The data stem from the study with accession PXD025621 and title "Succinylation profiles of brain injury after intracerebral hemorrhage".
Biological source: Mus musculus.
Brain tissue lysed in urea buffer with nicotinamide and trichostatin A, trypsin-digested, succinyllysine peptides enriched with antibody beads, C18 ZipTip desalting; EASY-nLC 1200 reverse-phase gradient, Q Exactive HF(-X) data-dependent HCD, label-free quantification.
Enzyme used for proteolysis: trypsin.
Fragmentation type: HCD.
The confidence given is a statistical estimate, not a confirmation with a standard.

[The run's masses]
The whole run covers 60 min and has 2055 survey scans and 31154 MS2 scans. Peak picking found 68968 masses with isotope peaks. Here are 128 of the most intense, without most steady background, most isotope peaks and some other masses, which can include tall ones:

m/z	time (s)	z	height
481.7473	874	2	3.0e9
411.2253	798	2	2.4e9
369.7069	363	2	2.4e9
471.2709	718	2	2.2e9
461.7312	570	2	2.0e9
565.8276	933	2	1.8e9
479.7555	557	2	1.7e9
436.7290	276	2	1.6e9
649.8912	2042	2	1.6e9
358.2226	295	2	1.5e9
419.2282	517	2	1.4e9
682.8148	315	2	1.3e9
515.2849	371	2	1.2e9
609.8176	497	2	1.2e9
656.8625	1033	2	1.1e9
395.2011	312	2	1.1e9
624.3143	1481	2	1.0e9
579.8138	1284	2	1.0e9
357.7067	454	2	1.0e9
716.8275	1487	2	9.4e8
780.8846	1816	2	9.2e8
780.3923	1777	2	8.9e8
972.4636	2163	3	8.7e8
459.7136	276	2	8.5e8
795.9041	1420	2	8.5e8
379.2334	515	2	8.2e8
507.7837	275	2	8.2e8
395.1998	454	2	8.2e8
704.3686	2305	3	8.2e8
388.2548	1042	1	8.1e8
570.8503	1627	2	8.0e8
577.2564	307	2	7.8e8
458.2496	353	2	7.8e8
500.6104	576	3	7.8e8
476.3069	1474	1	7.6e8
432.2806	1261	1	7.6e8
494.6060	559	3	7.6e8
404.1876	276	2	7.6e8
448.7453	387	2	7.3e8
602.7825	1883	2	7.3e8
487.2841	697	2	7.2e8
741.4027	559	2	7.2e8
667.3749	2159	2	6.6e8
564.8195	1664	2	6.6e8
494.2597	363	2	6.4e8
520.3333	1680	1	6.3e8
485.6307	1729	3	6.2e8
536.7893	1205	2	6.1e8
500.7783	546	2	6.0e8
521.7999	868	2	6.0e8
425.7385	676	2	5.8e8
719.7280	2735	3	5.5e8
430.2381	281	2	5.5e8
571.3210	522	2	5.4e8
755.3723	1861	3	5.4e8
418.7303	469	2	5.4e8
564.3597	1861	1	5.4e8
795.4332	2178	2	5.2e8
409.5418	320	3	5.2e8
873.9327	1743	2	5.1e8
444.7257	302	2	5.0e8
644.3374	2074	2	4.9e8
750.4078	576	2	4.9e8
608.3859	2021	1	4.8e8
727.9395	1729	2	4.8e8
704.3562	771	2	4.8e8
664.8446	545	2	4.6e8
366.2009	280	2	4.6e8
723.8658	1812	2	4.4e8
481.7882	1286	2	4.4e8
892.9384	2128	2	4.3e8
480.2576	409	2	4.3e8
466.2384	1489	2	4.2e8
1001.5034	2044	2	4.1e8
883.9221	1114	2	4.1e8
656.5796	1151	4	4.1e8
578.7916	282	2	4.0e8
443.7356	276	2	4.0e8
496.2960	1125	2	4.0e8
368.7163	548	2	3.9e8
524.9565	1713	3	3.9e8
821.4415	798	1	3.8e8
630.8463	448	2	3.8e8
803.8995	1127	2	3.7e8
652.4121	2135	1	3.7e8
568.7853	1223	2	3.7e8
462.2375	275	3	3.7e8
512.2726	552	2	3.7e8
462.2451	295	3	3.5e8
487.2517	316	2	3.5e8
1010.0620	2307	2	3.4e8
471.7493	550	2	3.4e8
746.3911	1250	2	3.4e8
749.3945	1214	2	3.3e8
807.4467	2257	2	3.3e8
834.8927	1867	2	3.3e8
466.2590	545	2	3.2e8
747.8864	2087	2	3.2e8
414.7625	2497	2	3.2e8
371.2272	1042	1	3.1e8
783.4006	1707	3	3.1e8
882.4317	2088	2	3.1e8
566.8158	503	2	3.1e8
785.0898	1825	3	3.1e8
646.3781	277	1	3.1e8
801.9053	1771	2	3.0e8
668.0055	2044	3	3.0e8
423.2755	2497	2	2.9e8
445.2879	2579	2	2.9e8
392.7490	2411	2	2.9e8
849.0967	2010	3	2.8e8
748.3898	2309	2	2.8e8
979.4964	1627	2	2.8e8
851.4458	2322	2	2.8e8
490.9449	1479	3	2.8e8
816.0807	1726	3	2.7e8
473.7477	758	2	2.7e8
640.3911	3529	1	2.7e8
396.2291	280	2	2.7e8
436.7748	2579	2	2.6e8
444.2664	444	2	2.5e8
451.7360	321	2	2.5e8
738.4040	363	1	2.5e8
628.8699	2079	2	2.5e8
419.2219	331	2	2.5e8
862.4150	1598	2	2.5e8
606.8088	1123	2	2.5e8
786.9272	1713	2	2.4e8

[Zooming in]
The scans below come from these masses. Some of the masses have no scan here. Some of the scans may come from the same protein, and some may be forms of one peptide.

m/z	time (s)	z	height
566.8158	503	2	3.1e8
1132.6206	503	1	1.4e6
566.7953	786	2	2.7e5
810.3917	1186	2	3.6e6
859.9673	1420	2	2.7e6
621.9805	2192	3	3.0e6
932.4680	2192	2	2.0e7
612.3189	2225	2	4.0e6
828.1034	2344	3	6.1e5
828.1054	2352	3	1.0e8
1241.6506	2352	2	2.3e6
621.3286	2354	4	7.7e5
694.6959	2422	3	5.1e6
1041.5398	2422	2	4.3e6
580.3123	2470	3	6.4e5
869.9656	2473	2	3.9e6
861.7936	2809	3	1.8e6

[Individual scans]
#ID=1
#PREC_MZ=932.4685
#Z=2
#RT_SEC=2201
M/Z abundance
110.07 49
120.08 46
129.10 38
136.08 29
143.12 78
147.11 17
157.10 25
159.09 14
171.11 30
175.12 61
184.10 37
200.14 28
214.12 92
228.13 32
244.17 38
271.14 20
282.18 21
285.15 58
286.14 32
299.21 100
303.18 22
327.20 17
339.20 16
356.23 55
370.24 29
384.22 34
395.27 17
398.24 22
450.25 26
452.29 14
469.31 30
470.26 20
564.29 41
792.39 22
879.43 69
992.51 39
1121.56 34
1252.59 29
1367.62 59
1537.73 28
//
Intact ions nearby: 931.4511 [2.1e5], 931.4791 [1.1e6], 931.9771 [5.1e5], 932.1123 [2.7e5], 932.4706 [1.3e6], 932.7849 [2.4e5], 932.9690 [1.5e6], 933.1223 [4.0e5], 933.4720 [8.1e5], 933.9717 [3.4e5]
Peptide: VGGIGIDMEISK[Succinyl]NFQR
P(correct): 90%
From: Dihydrolipoyl dehydrogenase, mitochondrial (Dld, O08749)
Peaks accounted for:
120.08,immonium F
129.10,a2
143.12,internal GI-CO
157.10,b2
171.11,internal GI
175.12,y1
214.12,b3
228.13,internal GGI
285.15,internal GGIG
286.14,internal GID
299.21,a4
303.18,y2
327.20,b4
356.23,a5
384.22,b5
450.25,y3
564.29,y4
792.39,y5
879.43,y6
992.51,y7
1121.56,y8
1252.59,y9
1367.62,y10
1537.73,y12

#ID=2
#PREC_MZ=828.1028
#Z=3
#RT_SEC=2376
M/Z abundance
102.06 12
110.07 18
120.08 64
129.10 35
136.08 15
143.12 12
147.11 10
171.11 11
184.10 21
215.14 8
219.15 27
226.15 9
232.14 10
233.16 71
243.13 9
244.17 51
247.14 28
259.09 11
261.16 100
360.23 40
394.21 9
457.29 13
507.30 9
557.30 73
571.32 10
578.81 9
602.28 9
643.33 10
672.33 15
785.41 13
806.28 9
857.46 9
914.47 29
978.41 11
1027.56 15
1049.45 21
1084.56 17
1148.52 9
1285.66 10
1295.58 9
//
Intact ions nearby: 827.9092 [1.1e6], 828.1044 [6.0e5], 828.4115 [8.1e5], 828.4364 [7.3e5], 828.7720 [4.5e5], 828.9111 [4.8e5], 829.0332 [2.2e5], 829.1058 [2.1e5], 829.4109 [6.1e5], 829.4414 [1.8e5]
Peptide: RPFTQNLGLEELGIELDPK[Succinyl]GR
P(correct): 99%
From: Dihydrolipoyl dehydrogenase, mitochondrial (Dld, O08749)
Peaks accounted for:
102.06,immonium E
120.08,immonium F
232.14,y2
557.30,y4
578.81,b10 2+
643.33,b11 2+
672.33,y5
785.41,y6
857.46,b7
1027.56,b9
1084.56,y9
1285.66,b11

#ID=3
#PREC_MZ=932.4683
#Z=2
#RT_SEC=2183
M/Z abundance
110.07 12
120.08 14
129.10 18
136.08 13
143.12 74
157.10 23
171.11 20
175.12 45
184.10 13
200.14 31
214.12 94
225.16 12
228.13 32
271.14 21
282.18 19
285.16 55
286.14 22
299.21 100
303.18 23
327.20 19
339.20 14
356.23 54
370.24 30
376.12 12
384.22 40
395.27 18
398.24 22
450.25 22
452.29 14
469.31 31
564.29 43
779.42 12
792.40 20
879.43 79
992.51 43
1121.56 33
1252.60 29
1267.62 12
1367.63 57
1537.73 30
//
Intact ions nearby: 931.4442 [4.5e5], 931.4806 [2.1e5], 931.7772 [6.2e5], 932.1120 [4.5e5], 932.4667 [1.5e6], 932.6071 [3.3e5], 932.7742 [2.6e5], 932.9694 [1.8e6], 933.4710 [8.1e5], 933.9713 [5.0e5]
Same precursor as scan 1 and at about the same time. Shared peaks include scan 1's y4, y5, y6, y7, y8, y9, y10 and y12.
Peptide: VGGIGIDMEISK[Succinyl]NFQR
P(correct): 90%
From: Dihydrolipoyl dehydrogenase, mitochondrial (Dld, O08749)
Peaks accounted for:
120.08,immonium F
129.10,a2
143.12,internal GI-CO
157.10,b2
171.11,internal GI
175.12,y1
214.12,b3
228.13,internal GGI
285.16,internal GGIG
286.14,internal GID
299.21,a4
303.18,y2
327.20,b4
356.23,a5
376.12,internal DME
384.22,b5
450.25,y3
564.29,y4
792.40,y5
879.43,y6
992.51,y7
1121.56,y8
1252.60,y9
1367.63,y10
1537.73,y12

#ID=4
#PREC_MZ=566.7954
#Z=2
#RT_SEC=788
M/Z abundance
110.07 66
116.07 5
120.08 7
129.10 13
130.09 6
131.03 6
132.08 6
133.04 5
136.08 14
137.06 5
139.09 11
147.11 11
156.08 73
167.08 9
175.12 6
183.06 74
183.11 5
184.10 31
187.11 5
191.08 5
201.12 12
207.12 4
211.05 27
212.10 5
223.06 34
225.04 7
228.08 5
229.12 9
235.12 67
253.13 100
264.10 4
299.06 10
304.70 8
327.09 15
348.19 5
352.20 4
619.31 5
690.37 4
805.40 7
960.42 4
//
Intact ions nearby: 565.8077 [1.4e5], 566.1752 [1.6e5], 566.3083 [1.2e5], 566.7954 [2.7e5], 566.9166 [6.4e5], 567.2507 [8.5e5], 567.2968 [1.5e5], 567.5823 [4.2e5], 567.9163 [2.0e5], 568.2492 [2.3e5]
Peptide: IDVSVEAASGGK
P(correct): 90%
From: Dihydrolipoyl dehydrogenase, mitochondrial (Dld, O08749)
Peaks accounted for:
129.10,y1-H2O
130.09,y1-NH3
147.11,y1
187.11,y2-NH3
201.12,a2
229.12,b2
348.19,y4
619.31,y7
805.40,y9

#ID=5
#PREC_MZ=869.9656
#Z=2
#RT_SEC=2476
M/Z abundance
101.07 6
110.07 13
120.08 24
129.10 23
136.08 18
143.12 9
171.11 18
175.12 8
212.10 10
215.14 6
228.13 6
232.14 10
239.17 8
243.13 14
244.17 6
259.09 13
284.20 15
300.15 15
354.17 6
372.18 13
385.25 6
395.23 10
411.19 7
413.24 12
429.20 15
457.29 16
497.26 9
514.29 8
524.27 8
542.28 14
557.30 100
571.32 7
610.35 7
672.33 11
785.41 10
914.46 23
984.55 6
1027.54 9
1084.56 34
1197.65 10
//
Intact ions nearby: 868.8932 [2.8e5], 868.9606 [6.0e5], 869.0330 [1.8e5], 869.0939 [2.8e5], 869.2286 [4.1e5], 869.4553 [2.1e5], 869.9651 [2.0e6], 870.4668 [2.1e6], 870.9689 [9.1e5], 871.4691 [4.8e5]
Against scan 2, this peptide measures about 743.37 Da lighter. The peaks in common include scan 2's y2, y4, y5, y6 and y9. Shifted by that mass: that scan's b9 to 284.20 (b3 here), b11 to 542.28 (b5 here).
Peptide: LGLEELGIELDPK[Succinyl]GR
P(correct): 90%
From: Dihydrolipoyl dehydrogenase, mitochondrial (Dld, O08749)
Peaks accounted for:
143.12,a2
171.11,b2
175.12,y1
215.14,internal LE-CO
232.14,y2
243.13,internal LE
259.09,internal EE
284.20,b3
300.15,internal GLE
354.17,internal LEE-H2O
372.18,internal LEE
385.25,a4
395.23,b4-H2O
413.24,b4
429.20,internal GLEE
514.29,a5
524.27,b5-H2O
542.28,b5
557.30,y4
672.33,y5
785.41,y6
914.46,y7
1027.54,y8
1084.56,y9
1197.65,y10

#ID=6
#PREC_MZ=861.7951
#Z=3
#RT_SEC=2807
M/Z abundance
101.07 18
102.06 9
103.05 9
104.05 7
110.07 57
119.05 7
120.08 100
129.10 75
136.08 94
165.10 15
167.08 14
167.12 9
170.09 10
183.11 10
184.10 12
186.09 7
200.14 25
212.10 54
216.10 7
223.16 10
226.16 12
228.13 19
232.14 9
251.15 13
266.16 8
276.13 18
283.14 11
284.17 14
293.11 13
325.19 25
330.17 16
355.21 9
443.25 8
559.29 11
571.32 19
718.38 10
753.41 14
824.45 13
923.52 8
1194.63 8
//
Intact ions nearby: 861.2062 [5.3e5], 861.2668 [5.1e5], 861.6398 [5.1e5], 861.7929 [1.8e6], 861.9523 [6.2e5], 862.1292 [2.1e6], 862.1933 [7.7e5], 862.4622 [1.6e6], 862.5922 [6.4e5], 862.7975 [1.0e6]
Peptide: FQTK[Succinyl]IPNIYAIGDVVAGPMLAHK
P(correct): 90%
From: Dihydrolipoyl dehydrogenase, mitochondrial (Dld, O08749)
Peaks accounted for:
101.07,immonium Q
104.05,immonium M
110.07,immonium H
120.08,immonium F
129.10,y1-H2O
136.08,immonium Y
200.14,internal NI-CO
212.10,internal PN
228.13,internal NI
266.16,y2-H2O
276.13,b2
284.17,y2
325.19,internal IPN
330.17,internal TK[Succinyl]
355.21,y3
443.25,internal TK[Succinyl]I
559.29,internal PNIYA
718.38,b5
753.41,y7
824.45,y8
923.52,y9
1194.63,y12

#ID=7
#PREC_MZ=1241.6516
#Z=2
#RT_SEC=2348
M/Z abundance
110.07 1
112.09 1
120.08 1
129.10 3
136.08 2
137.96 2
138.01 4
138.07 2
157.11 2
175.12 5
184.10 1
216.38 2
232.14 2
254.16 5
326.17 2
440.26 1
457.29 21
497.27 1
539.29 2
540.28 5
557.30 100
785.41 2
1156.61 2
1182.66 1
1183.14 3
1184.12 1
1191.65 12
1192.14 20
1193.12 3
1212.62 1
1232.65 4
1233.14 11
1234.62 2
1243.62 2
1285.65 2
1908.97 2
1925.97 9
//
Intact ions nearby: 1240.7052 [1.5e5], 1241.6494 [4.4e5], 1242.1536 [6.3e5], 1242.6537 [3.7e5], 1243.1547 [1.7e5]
The same neutral mass as scan 2, in a different charge state and at about the same time. The peaks in common include that scan's b11, y2, y4 and y6.
Peptide: RPFTQNLGLEELGIELDPK[Succinyl]GR
P(correct): 90%
From: Dihydrolipoyl dehydrogenase, mitochondrial (Dld, O08749)
Peaks accounted for:
112.09,immonium R-NH3
120.08,immonium F
157.11,y1-H2O
175.12,y1
232.14,y2
254.16,b2
326.17,internal PK[Succinyl]
539.29,y4-H2O
540.28,y4-NH3
557.30,y4
785.41,y6
1156.61,b10
1232.65,parent-H2O 2+
1233.14,parent-NH3 2+
1285.65,b11
1908.97,b17-NH3

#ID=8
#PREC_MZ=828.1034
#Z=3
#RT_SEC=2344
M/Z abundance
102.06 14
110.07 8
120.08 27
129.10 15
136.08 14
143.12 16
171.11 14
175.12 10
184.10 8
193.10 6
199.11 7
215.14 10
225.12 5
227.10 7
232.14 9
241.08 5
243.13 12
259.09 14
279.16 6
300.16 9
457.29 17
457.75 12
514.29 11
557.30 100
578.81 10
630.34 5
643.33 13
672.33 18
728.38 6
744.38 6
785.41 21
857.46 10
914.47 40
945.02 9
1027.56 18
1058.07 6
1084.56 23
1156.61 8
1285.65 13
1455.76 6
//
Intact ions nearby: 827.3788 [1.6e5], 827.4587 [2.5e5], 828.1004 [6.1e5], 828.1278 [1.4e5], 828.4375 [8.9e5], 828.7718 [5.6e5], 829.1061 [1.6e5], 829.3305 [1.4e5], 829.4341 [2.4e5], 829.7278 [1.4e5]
Same neutral mass as scan 7, in a different charge state and at about the same time. The peaks in common include scan 7's b10, b11, y1, y2, y4 and y6.
Peptide: RPFTQNLGLEELGIELDPK[Succinyl]GR
P(correct): 99%
From: Dihydrolipoyl dehydrogenase, mitochondrial (Dld, O08749)
Peaks accounted for:
102.06,immonium E
120.08,immonium F
143.12,internal LG-CO
171.11,internal LG
175.12,y1
215.14,internal LE-CO
225.12,internal LE-H2O
232.14,y2
241.08,internal EE-H2O
243.13,internal LE
259.09,internal EE
279.16,y4 2+
300.16,internal GLE
457.75,b8 2+
514.29,b9 2+
557.30,y4
578.81,b10 2+
630.34,b5
643.33,b11 2+
672.33,y5
744.38,b6
785.41,y6
857.46,b7
1084.56,y9
1156.61,b10
1285.65,b11
1455.76,b13

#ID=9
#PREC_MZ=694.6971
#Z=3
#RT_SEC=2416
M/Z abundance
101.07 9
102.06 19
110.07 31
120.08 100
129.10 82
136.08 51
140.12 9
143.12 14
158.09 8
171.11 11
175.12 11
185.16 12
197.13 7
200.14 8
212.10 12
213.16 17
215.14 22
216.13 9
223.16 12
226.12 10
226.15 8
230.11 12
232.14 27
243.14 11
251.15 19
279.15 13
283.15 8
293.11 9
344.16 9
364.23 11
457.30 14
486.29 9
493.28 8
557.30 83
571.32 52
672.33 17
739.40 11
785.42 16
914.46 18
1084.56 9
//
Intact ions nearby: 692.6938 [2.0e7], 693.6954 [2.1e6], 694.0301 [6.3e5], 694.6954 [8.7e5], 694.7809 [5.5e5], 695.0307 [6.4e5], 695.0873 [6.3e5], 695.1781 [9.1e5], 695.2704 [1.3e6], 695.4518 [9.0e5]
Compared with scan 5, this peptide measures about 343.15 Da heavier. Shared peaks include scan 5's y1, y2, y4, y5, y6, y7 and y9.
Peptide: TQNLGLEELGIELDPK[Succinyl]GR
P(correct): 90%
From: Dihydrolipoyl dehydrogenase, mitochondrial (Dld, O08749)
Peaks accounted for:
101.07,immonium Q
102.06,immonium E
158.09,y1-NH3
175.12,y1
212.10,b2-H2O
230.11,b2
232.14,y2
279.15,y4 2+
344.16,b3
557.30,y4
672.33,y5
785.42,y6
914.46,y7
1084.56,y9

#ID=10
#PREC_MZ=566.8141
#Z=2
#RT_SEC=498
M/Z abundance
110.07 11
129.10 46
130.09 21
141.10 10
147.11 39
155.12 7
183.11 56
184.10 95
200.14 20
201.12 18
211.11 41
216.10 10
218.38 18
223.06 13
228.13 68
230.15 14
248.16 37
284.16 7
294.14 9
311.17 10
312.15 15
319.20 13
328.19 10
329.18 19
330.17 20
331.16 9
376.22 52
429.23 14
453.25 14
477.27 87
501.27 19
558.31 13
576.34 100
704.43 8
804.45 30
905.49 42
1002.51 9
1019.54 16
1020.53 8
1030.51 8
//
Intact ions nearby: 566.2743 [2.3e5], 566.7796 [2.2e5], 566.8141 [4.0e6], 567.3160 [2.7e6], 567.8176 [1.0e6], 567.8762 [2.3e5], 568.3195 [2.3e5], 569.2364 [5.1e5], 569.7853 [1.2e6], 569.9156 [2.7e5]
Peptide: LNTK[Succinyl]VTGATK
P(correct): 99%
From: Dihydrolipoyl dehydrogenase, mitochondrial (Dld, O08749)
Peaks accounted for:
129.10,y1-H2O
130.09,y1-NH3
147.11,y1
183.11,internal VT-H2O
200.14,a2
201.12,internal VT
211.11,b2-NH3
216.10,internal NT
228.13,b2
230.15,y2-H2O
248.16,y2
311.17,b3-H2O
312.15,b3-NH3
319.20,y3
329.18,b3
330.17,internal TK[Succinyl]
331.16,internal TGAT
376.22,y4
429.23,internal TK[Succinyl]V
453.25,y8 2+
477.27,y5
501.27,y9-H2O 2+
576.34,y6
804.45,y7
905.49,y8
1002.51,y9-NH3
1019.54,y9

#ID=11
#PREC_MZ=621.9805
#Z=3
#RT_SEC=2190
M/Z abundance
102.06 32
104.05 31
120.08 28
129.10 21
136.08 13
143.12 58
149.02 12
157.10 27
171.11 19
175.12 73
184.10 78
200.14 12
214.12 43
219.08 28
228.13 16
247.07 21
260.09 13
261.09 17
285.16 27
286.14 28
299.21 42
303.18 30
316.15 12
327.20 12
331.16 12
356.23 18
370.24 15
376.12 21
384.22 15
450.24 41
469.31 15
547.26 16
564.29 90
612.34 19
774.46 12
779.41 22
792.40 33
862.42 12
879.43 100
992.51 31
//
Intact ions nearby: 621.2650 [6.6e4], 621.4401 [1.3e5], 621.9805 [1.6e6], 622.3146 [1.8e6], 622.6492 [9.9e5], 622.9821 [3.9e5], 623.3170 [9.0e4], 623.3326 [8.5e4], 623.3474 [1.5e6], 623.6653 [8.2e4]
The same neutral mass as scan 3, at another charge and at about the same time. The peaks in common include scan 3's b5, y1, y2, y3, y4, y5, y6 and y7.
Peptide: VGGIGIDMEISK[Succinyl]NFQR
P(correct): 90%
From: Dihydrolipoyl dehydrogenase, mitochondrial (Dld, O08749)
Peaks accounted for:
102.06,immonium E
104.05,immonium M
120.08,immonium F
129.10,a2
143.12,internal GI-CO
157.10,b2
171.11,internal GI
175.12,y1
214.12,b3
219.08,internal DM-CO
228.13,internal GGI
247.07,internal DM
261.09,internal ME
285.16,internal GGIG
286.14,internal GID
299.21,a4
303.18,y2
316.15,internal SK[Succinyl]
327.20,b4
356.23,a5
376.12,internal DME
384.22,b5
450.24,y3
547.26,y4-NH3
564.29,y4
612.34,b7
792.40,y5
879.43,y6
992.51,y7

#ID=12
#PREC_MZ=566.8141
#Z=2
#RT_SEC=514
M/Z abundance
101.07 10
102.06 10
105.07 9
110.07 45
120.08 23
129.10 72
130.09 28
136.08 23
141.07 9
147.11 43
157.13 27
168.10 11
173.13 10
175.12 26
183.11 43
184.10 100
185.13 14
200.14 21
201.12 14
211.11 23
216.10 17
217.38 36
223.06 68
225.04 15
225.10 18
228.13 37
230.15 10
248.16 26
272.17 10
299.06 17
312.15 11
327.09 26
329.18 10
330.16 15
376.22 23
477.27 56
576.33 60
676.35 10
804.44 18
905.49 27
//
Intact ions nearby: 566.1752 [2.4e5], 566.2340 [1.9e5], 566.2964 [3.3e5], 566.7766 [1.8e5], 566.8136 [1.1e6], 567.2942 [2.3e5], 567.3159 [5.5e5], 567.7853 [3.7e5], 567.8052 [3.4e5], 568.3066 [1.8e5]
Same precursor as scan 10 and at about the same time. Recurring here: scan 10's b3, y1, y2, y4, y5, y6, y7 and y8.
Peptide: LNTK[Succinyl]VTGATK
P(correct): 99%
From: Dihydrolipoyl dehydrogenase, mitochondrial (Dld, O08749)
Peaks accounted for:
129.10,y1-H2O
130.09,y1-NH3
147.11,y1
200.14,a2
211.11,b2-NH3
228.13,b2
230.15,y2-H2O
248.16,y2
312.15,b3-NH3
329.18,b3
376.22,y4
477.27,y5
576.33,y6
804.44,y7
905.49,y8

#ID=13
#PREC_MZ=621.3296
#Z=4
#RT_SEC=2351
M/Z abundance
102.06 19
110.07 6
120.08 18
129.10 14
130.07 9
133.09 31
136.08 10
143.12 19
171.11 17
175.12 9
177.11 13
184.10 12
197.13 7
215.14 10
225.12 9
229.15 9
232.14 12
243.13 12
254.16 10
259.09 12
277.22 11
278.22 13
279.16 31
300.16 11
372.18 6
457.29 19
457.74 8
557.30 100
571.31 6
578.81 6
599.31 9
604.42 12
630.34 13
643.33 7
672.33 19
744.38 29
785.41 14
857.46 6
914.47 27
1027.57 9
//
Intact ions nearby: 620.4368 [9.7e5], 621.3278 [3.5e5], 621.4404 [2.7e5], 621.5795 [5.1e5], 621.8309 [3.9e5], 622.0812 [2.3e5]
Same neutral mass as scan 7, in a different charge state and at about the same time. The peaks in common include that scan's b2, y1, y2, y4 and y6.
Peptide: RPFTQNLGLEELGIELDPK[Succinyl]GR
P(correct): 99%
From: Dihydrolipoyl dehydrogenase, mitochondrial (Dld, O08749)
Peaks accounted for:
102.06,immonium E
120.08,immonium F
143.12,internal LG-CO
171.11,internal LG
175.12,y1
232.14,y2
243.13,b4-NH3 2+
254.16,b2
259.09,internal EE
279.16,y4 2+
300.16,internal GLE
372.18,internal LEE
457.74,b8 2+
557.30,y4
578.81,b10 2+
630.34,b5
643.33,b11 2+
672.33,y5
744.38,b6
785.41,y6
857.46,b7
914.47,b8
1027.57,b9

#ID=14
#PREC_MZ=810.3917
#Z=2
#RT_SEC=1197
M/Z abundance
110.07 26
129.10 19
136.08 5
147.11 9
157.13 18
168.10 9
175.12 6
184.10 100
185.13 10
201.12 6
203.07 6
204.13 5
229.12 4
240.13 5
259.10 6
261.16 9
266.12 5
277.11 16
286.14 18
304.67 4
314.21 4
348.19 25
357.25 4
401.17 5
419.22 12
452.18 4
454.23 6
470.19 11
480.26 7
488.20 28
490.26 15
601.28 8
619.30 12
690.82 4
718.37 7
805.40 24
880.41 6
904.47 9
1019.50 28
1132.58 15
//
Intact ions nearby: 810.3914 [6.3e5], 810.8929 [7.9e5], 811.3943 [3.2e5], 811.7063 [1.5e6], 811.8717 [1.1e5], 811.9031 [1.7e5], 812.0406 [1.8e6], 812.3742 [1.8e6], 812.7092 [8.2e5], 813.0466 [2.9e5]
Relative to scan 4, the neutral mass is about 487.19 Da heavier. The peaks in common include scan 4's y1, y4, y7 and y9.
Peptide: SDGK[Succinyl]IDVSVEAASGGK
P(correct): 99%
From: Dihydrolipoyl dehydrogenase, mitochondrial (Dld, O08749)
Peaks accounted for:
129.10,y1-H2O
147.11,y1
201.12,internal ID-CO
203.07,b2
204.13,y2
229.12,internal ID
261.16,y3
286.14,internal GK[Succinyl]
348.19,y4
401.17,internal DGK[Succinyl]
419.22,y5
470.19,b4-H2O
488.20,b4
490.26,y6
601.28,b5
619.30,y7
718.37,y8
805.40,y9
904.47,y10
1019.50,y11
1132.58,y12

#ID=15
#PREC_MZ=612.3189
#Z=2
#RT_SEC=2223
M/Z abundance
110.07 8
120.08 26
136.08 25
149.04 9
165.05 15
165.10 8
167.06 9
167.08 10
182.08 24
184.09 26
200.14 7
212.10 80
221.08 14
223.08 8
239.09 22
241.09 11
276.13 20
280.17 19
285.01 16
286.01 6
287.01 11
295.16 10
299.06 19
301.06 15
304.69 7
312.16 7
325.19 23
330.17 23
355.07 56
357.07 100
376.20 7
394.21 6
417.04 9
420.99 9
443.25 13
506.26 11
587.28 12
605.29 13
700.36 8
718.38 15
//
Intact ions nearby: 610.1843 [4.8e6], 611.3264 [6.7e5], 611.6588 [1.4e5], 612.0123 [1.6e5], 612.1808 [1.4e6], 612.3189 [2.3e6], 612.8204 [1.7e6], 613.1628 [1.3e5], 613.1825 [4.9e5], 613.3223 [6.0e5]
Peptide: FQTK[Succinyl]IPNIY
P(correct): 90%
From: Dihydrolipoyl dehydrogenase, mitochondrial (Dld, O08749)
Peaks accounted for:
120.08,immonium F
136.08,immonium Y
182.08,y1
276.13,b2
295.16,y2
325.19,internal IPN
443.25,internal TK[Succinyl]I
506.26,y4
587.28,b4-H2O
605.29,b4
700.36,b5-H2O
718.38,b5

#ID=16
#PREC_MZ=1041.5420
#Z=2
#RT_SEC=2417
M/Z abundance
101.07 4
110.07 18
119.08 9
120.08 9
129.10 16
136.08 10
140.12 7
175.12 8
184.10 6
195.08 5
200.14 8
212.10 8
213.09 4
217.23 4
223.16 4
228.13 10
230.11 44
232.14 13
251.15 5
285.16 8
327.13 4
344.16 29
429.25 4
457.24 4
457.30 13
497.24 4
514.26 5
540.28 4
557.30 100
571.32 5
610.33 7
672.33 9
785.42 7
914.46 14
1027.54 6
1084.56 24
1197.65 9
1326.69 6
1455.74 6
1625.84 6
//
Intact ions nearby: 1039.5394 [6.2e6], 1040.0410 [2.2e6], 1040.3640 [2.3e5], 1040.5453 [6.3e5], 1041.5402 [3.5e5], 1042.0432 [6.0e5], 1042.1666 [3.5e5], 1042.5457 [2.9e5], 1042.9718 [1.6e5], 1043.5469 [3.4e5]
Same neutral mass as scan 9, in a different charge state and at about the same time. The peaks in common include that scan's b3, y1, y2, y4, y5, y6, y7 and y9.
Peptide: TQNLGLEELGIELDPK[Succinyl]GR
P(correct): 90%
From: Dihydrolipoyl dehydrogenase, mitochondrial (Dld, O08749)
Peaks accounted for:
101.07,immonium Q
175.12,y1
200.14,internal NL-CO
212.10,b2-H2O
213.09,b2-NH3
228.13,internal NL
230.11,b2
232.14,y2
285.16,internal NLG
327.13,b3-NH3
344.16,b3
457.24,b4
497.24,b5-NH3
514.26,b5
540.28,y4-NH3
557.30,y4
610.33,b6-NH3
672.33,y5
785.42,y6
914.46,y7
1027.54,y8
1084.56,y9
1197.65,y10
1326.69,y11
1455.74,y12
1625.84,y14

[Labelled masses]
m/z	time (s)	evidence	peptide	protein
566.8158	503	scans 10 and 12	LNTK[Succinyl]VTGATK	Dld
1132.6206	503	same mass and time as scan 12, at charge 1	LNTK[Succinyl]VTGATK	Dld
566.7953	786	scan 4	IDVSVEAASGGK	Dld
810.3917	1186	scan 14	SDGK[Succinyl]IDVSVEAASGGK	Dld
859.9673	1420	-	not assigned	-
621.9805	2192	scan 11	VGGIGIDMEISK[Succinyl]NFQR	Dld
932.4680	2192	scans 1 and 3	VGGIGIDMEISK[Succinyl]NFQR	Dld
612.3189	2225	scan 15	FQTK[Succinyl]IPNIY	Dld
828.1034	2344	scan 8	RPFTQNLGLEELGIELDPK[Succinyl]GR	Dld
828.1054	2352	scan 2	RPFTQNLGLEELGIELDPK[Succinyl]GR	Dld
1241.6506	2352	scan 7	RPFTQNLGLEELGIELDPK[Succinyl]GR	Dld
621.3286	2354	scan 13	RPFTQNLGLEELGIELDPK[Succinyl]GR	Dld
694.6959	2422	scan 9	TQNLGLEELGIELDPK[Succinyl]GR	Dld
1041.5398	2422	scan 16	TQNLGLEELGIELDPK[Succinyl]GR	Dld
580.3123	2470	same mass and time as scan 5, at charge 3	LGLEELGIELDPK[Succinyl]GR	Dld
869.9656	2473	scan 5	LGLEELGIELDPK[Succinyl]GR	Dld
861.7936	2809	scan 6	FQTK[Succinyl]IPNIYAIGDVVAGPMLAHK	Dld

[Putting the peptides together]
- Scans 1, 2, 3, 4, 5, 6, 7, 8, 9, 10, 11, 12, 13, 14, 15 and 16: 9 peptides of Dihydrolipoyl dehydrogenase, mitochondrial (Dld, O08749). These scans cover residues 248-263, 274-283, 285-300, 316-336 and 343-365 of its 509 residues.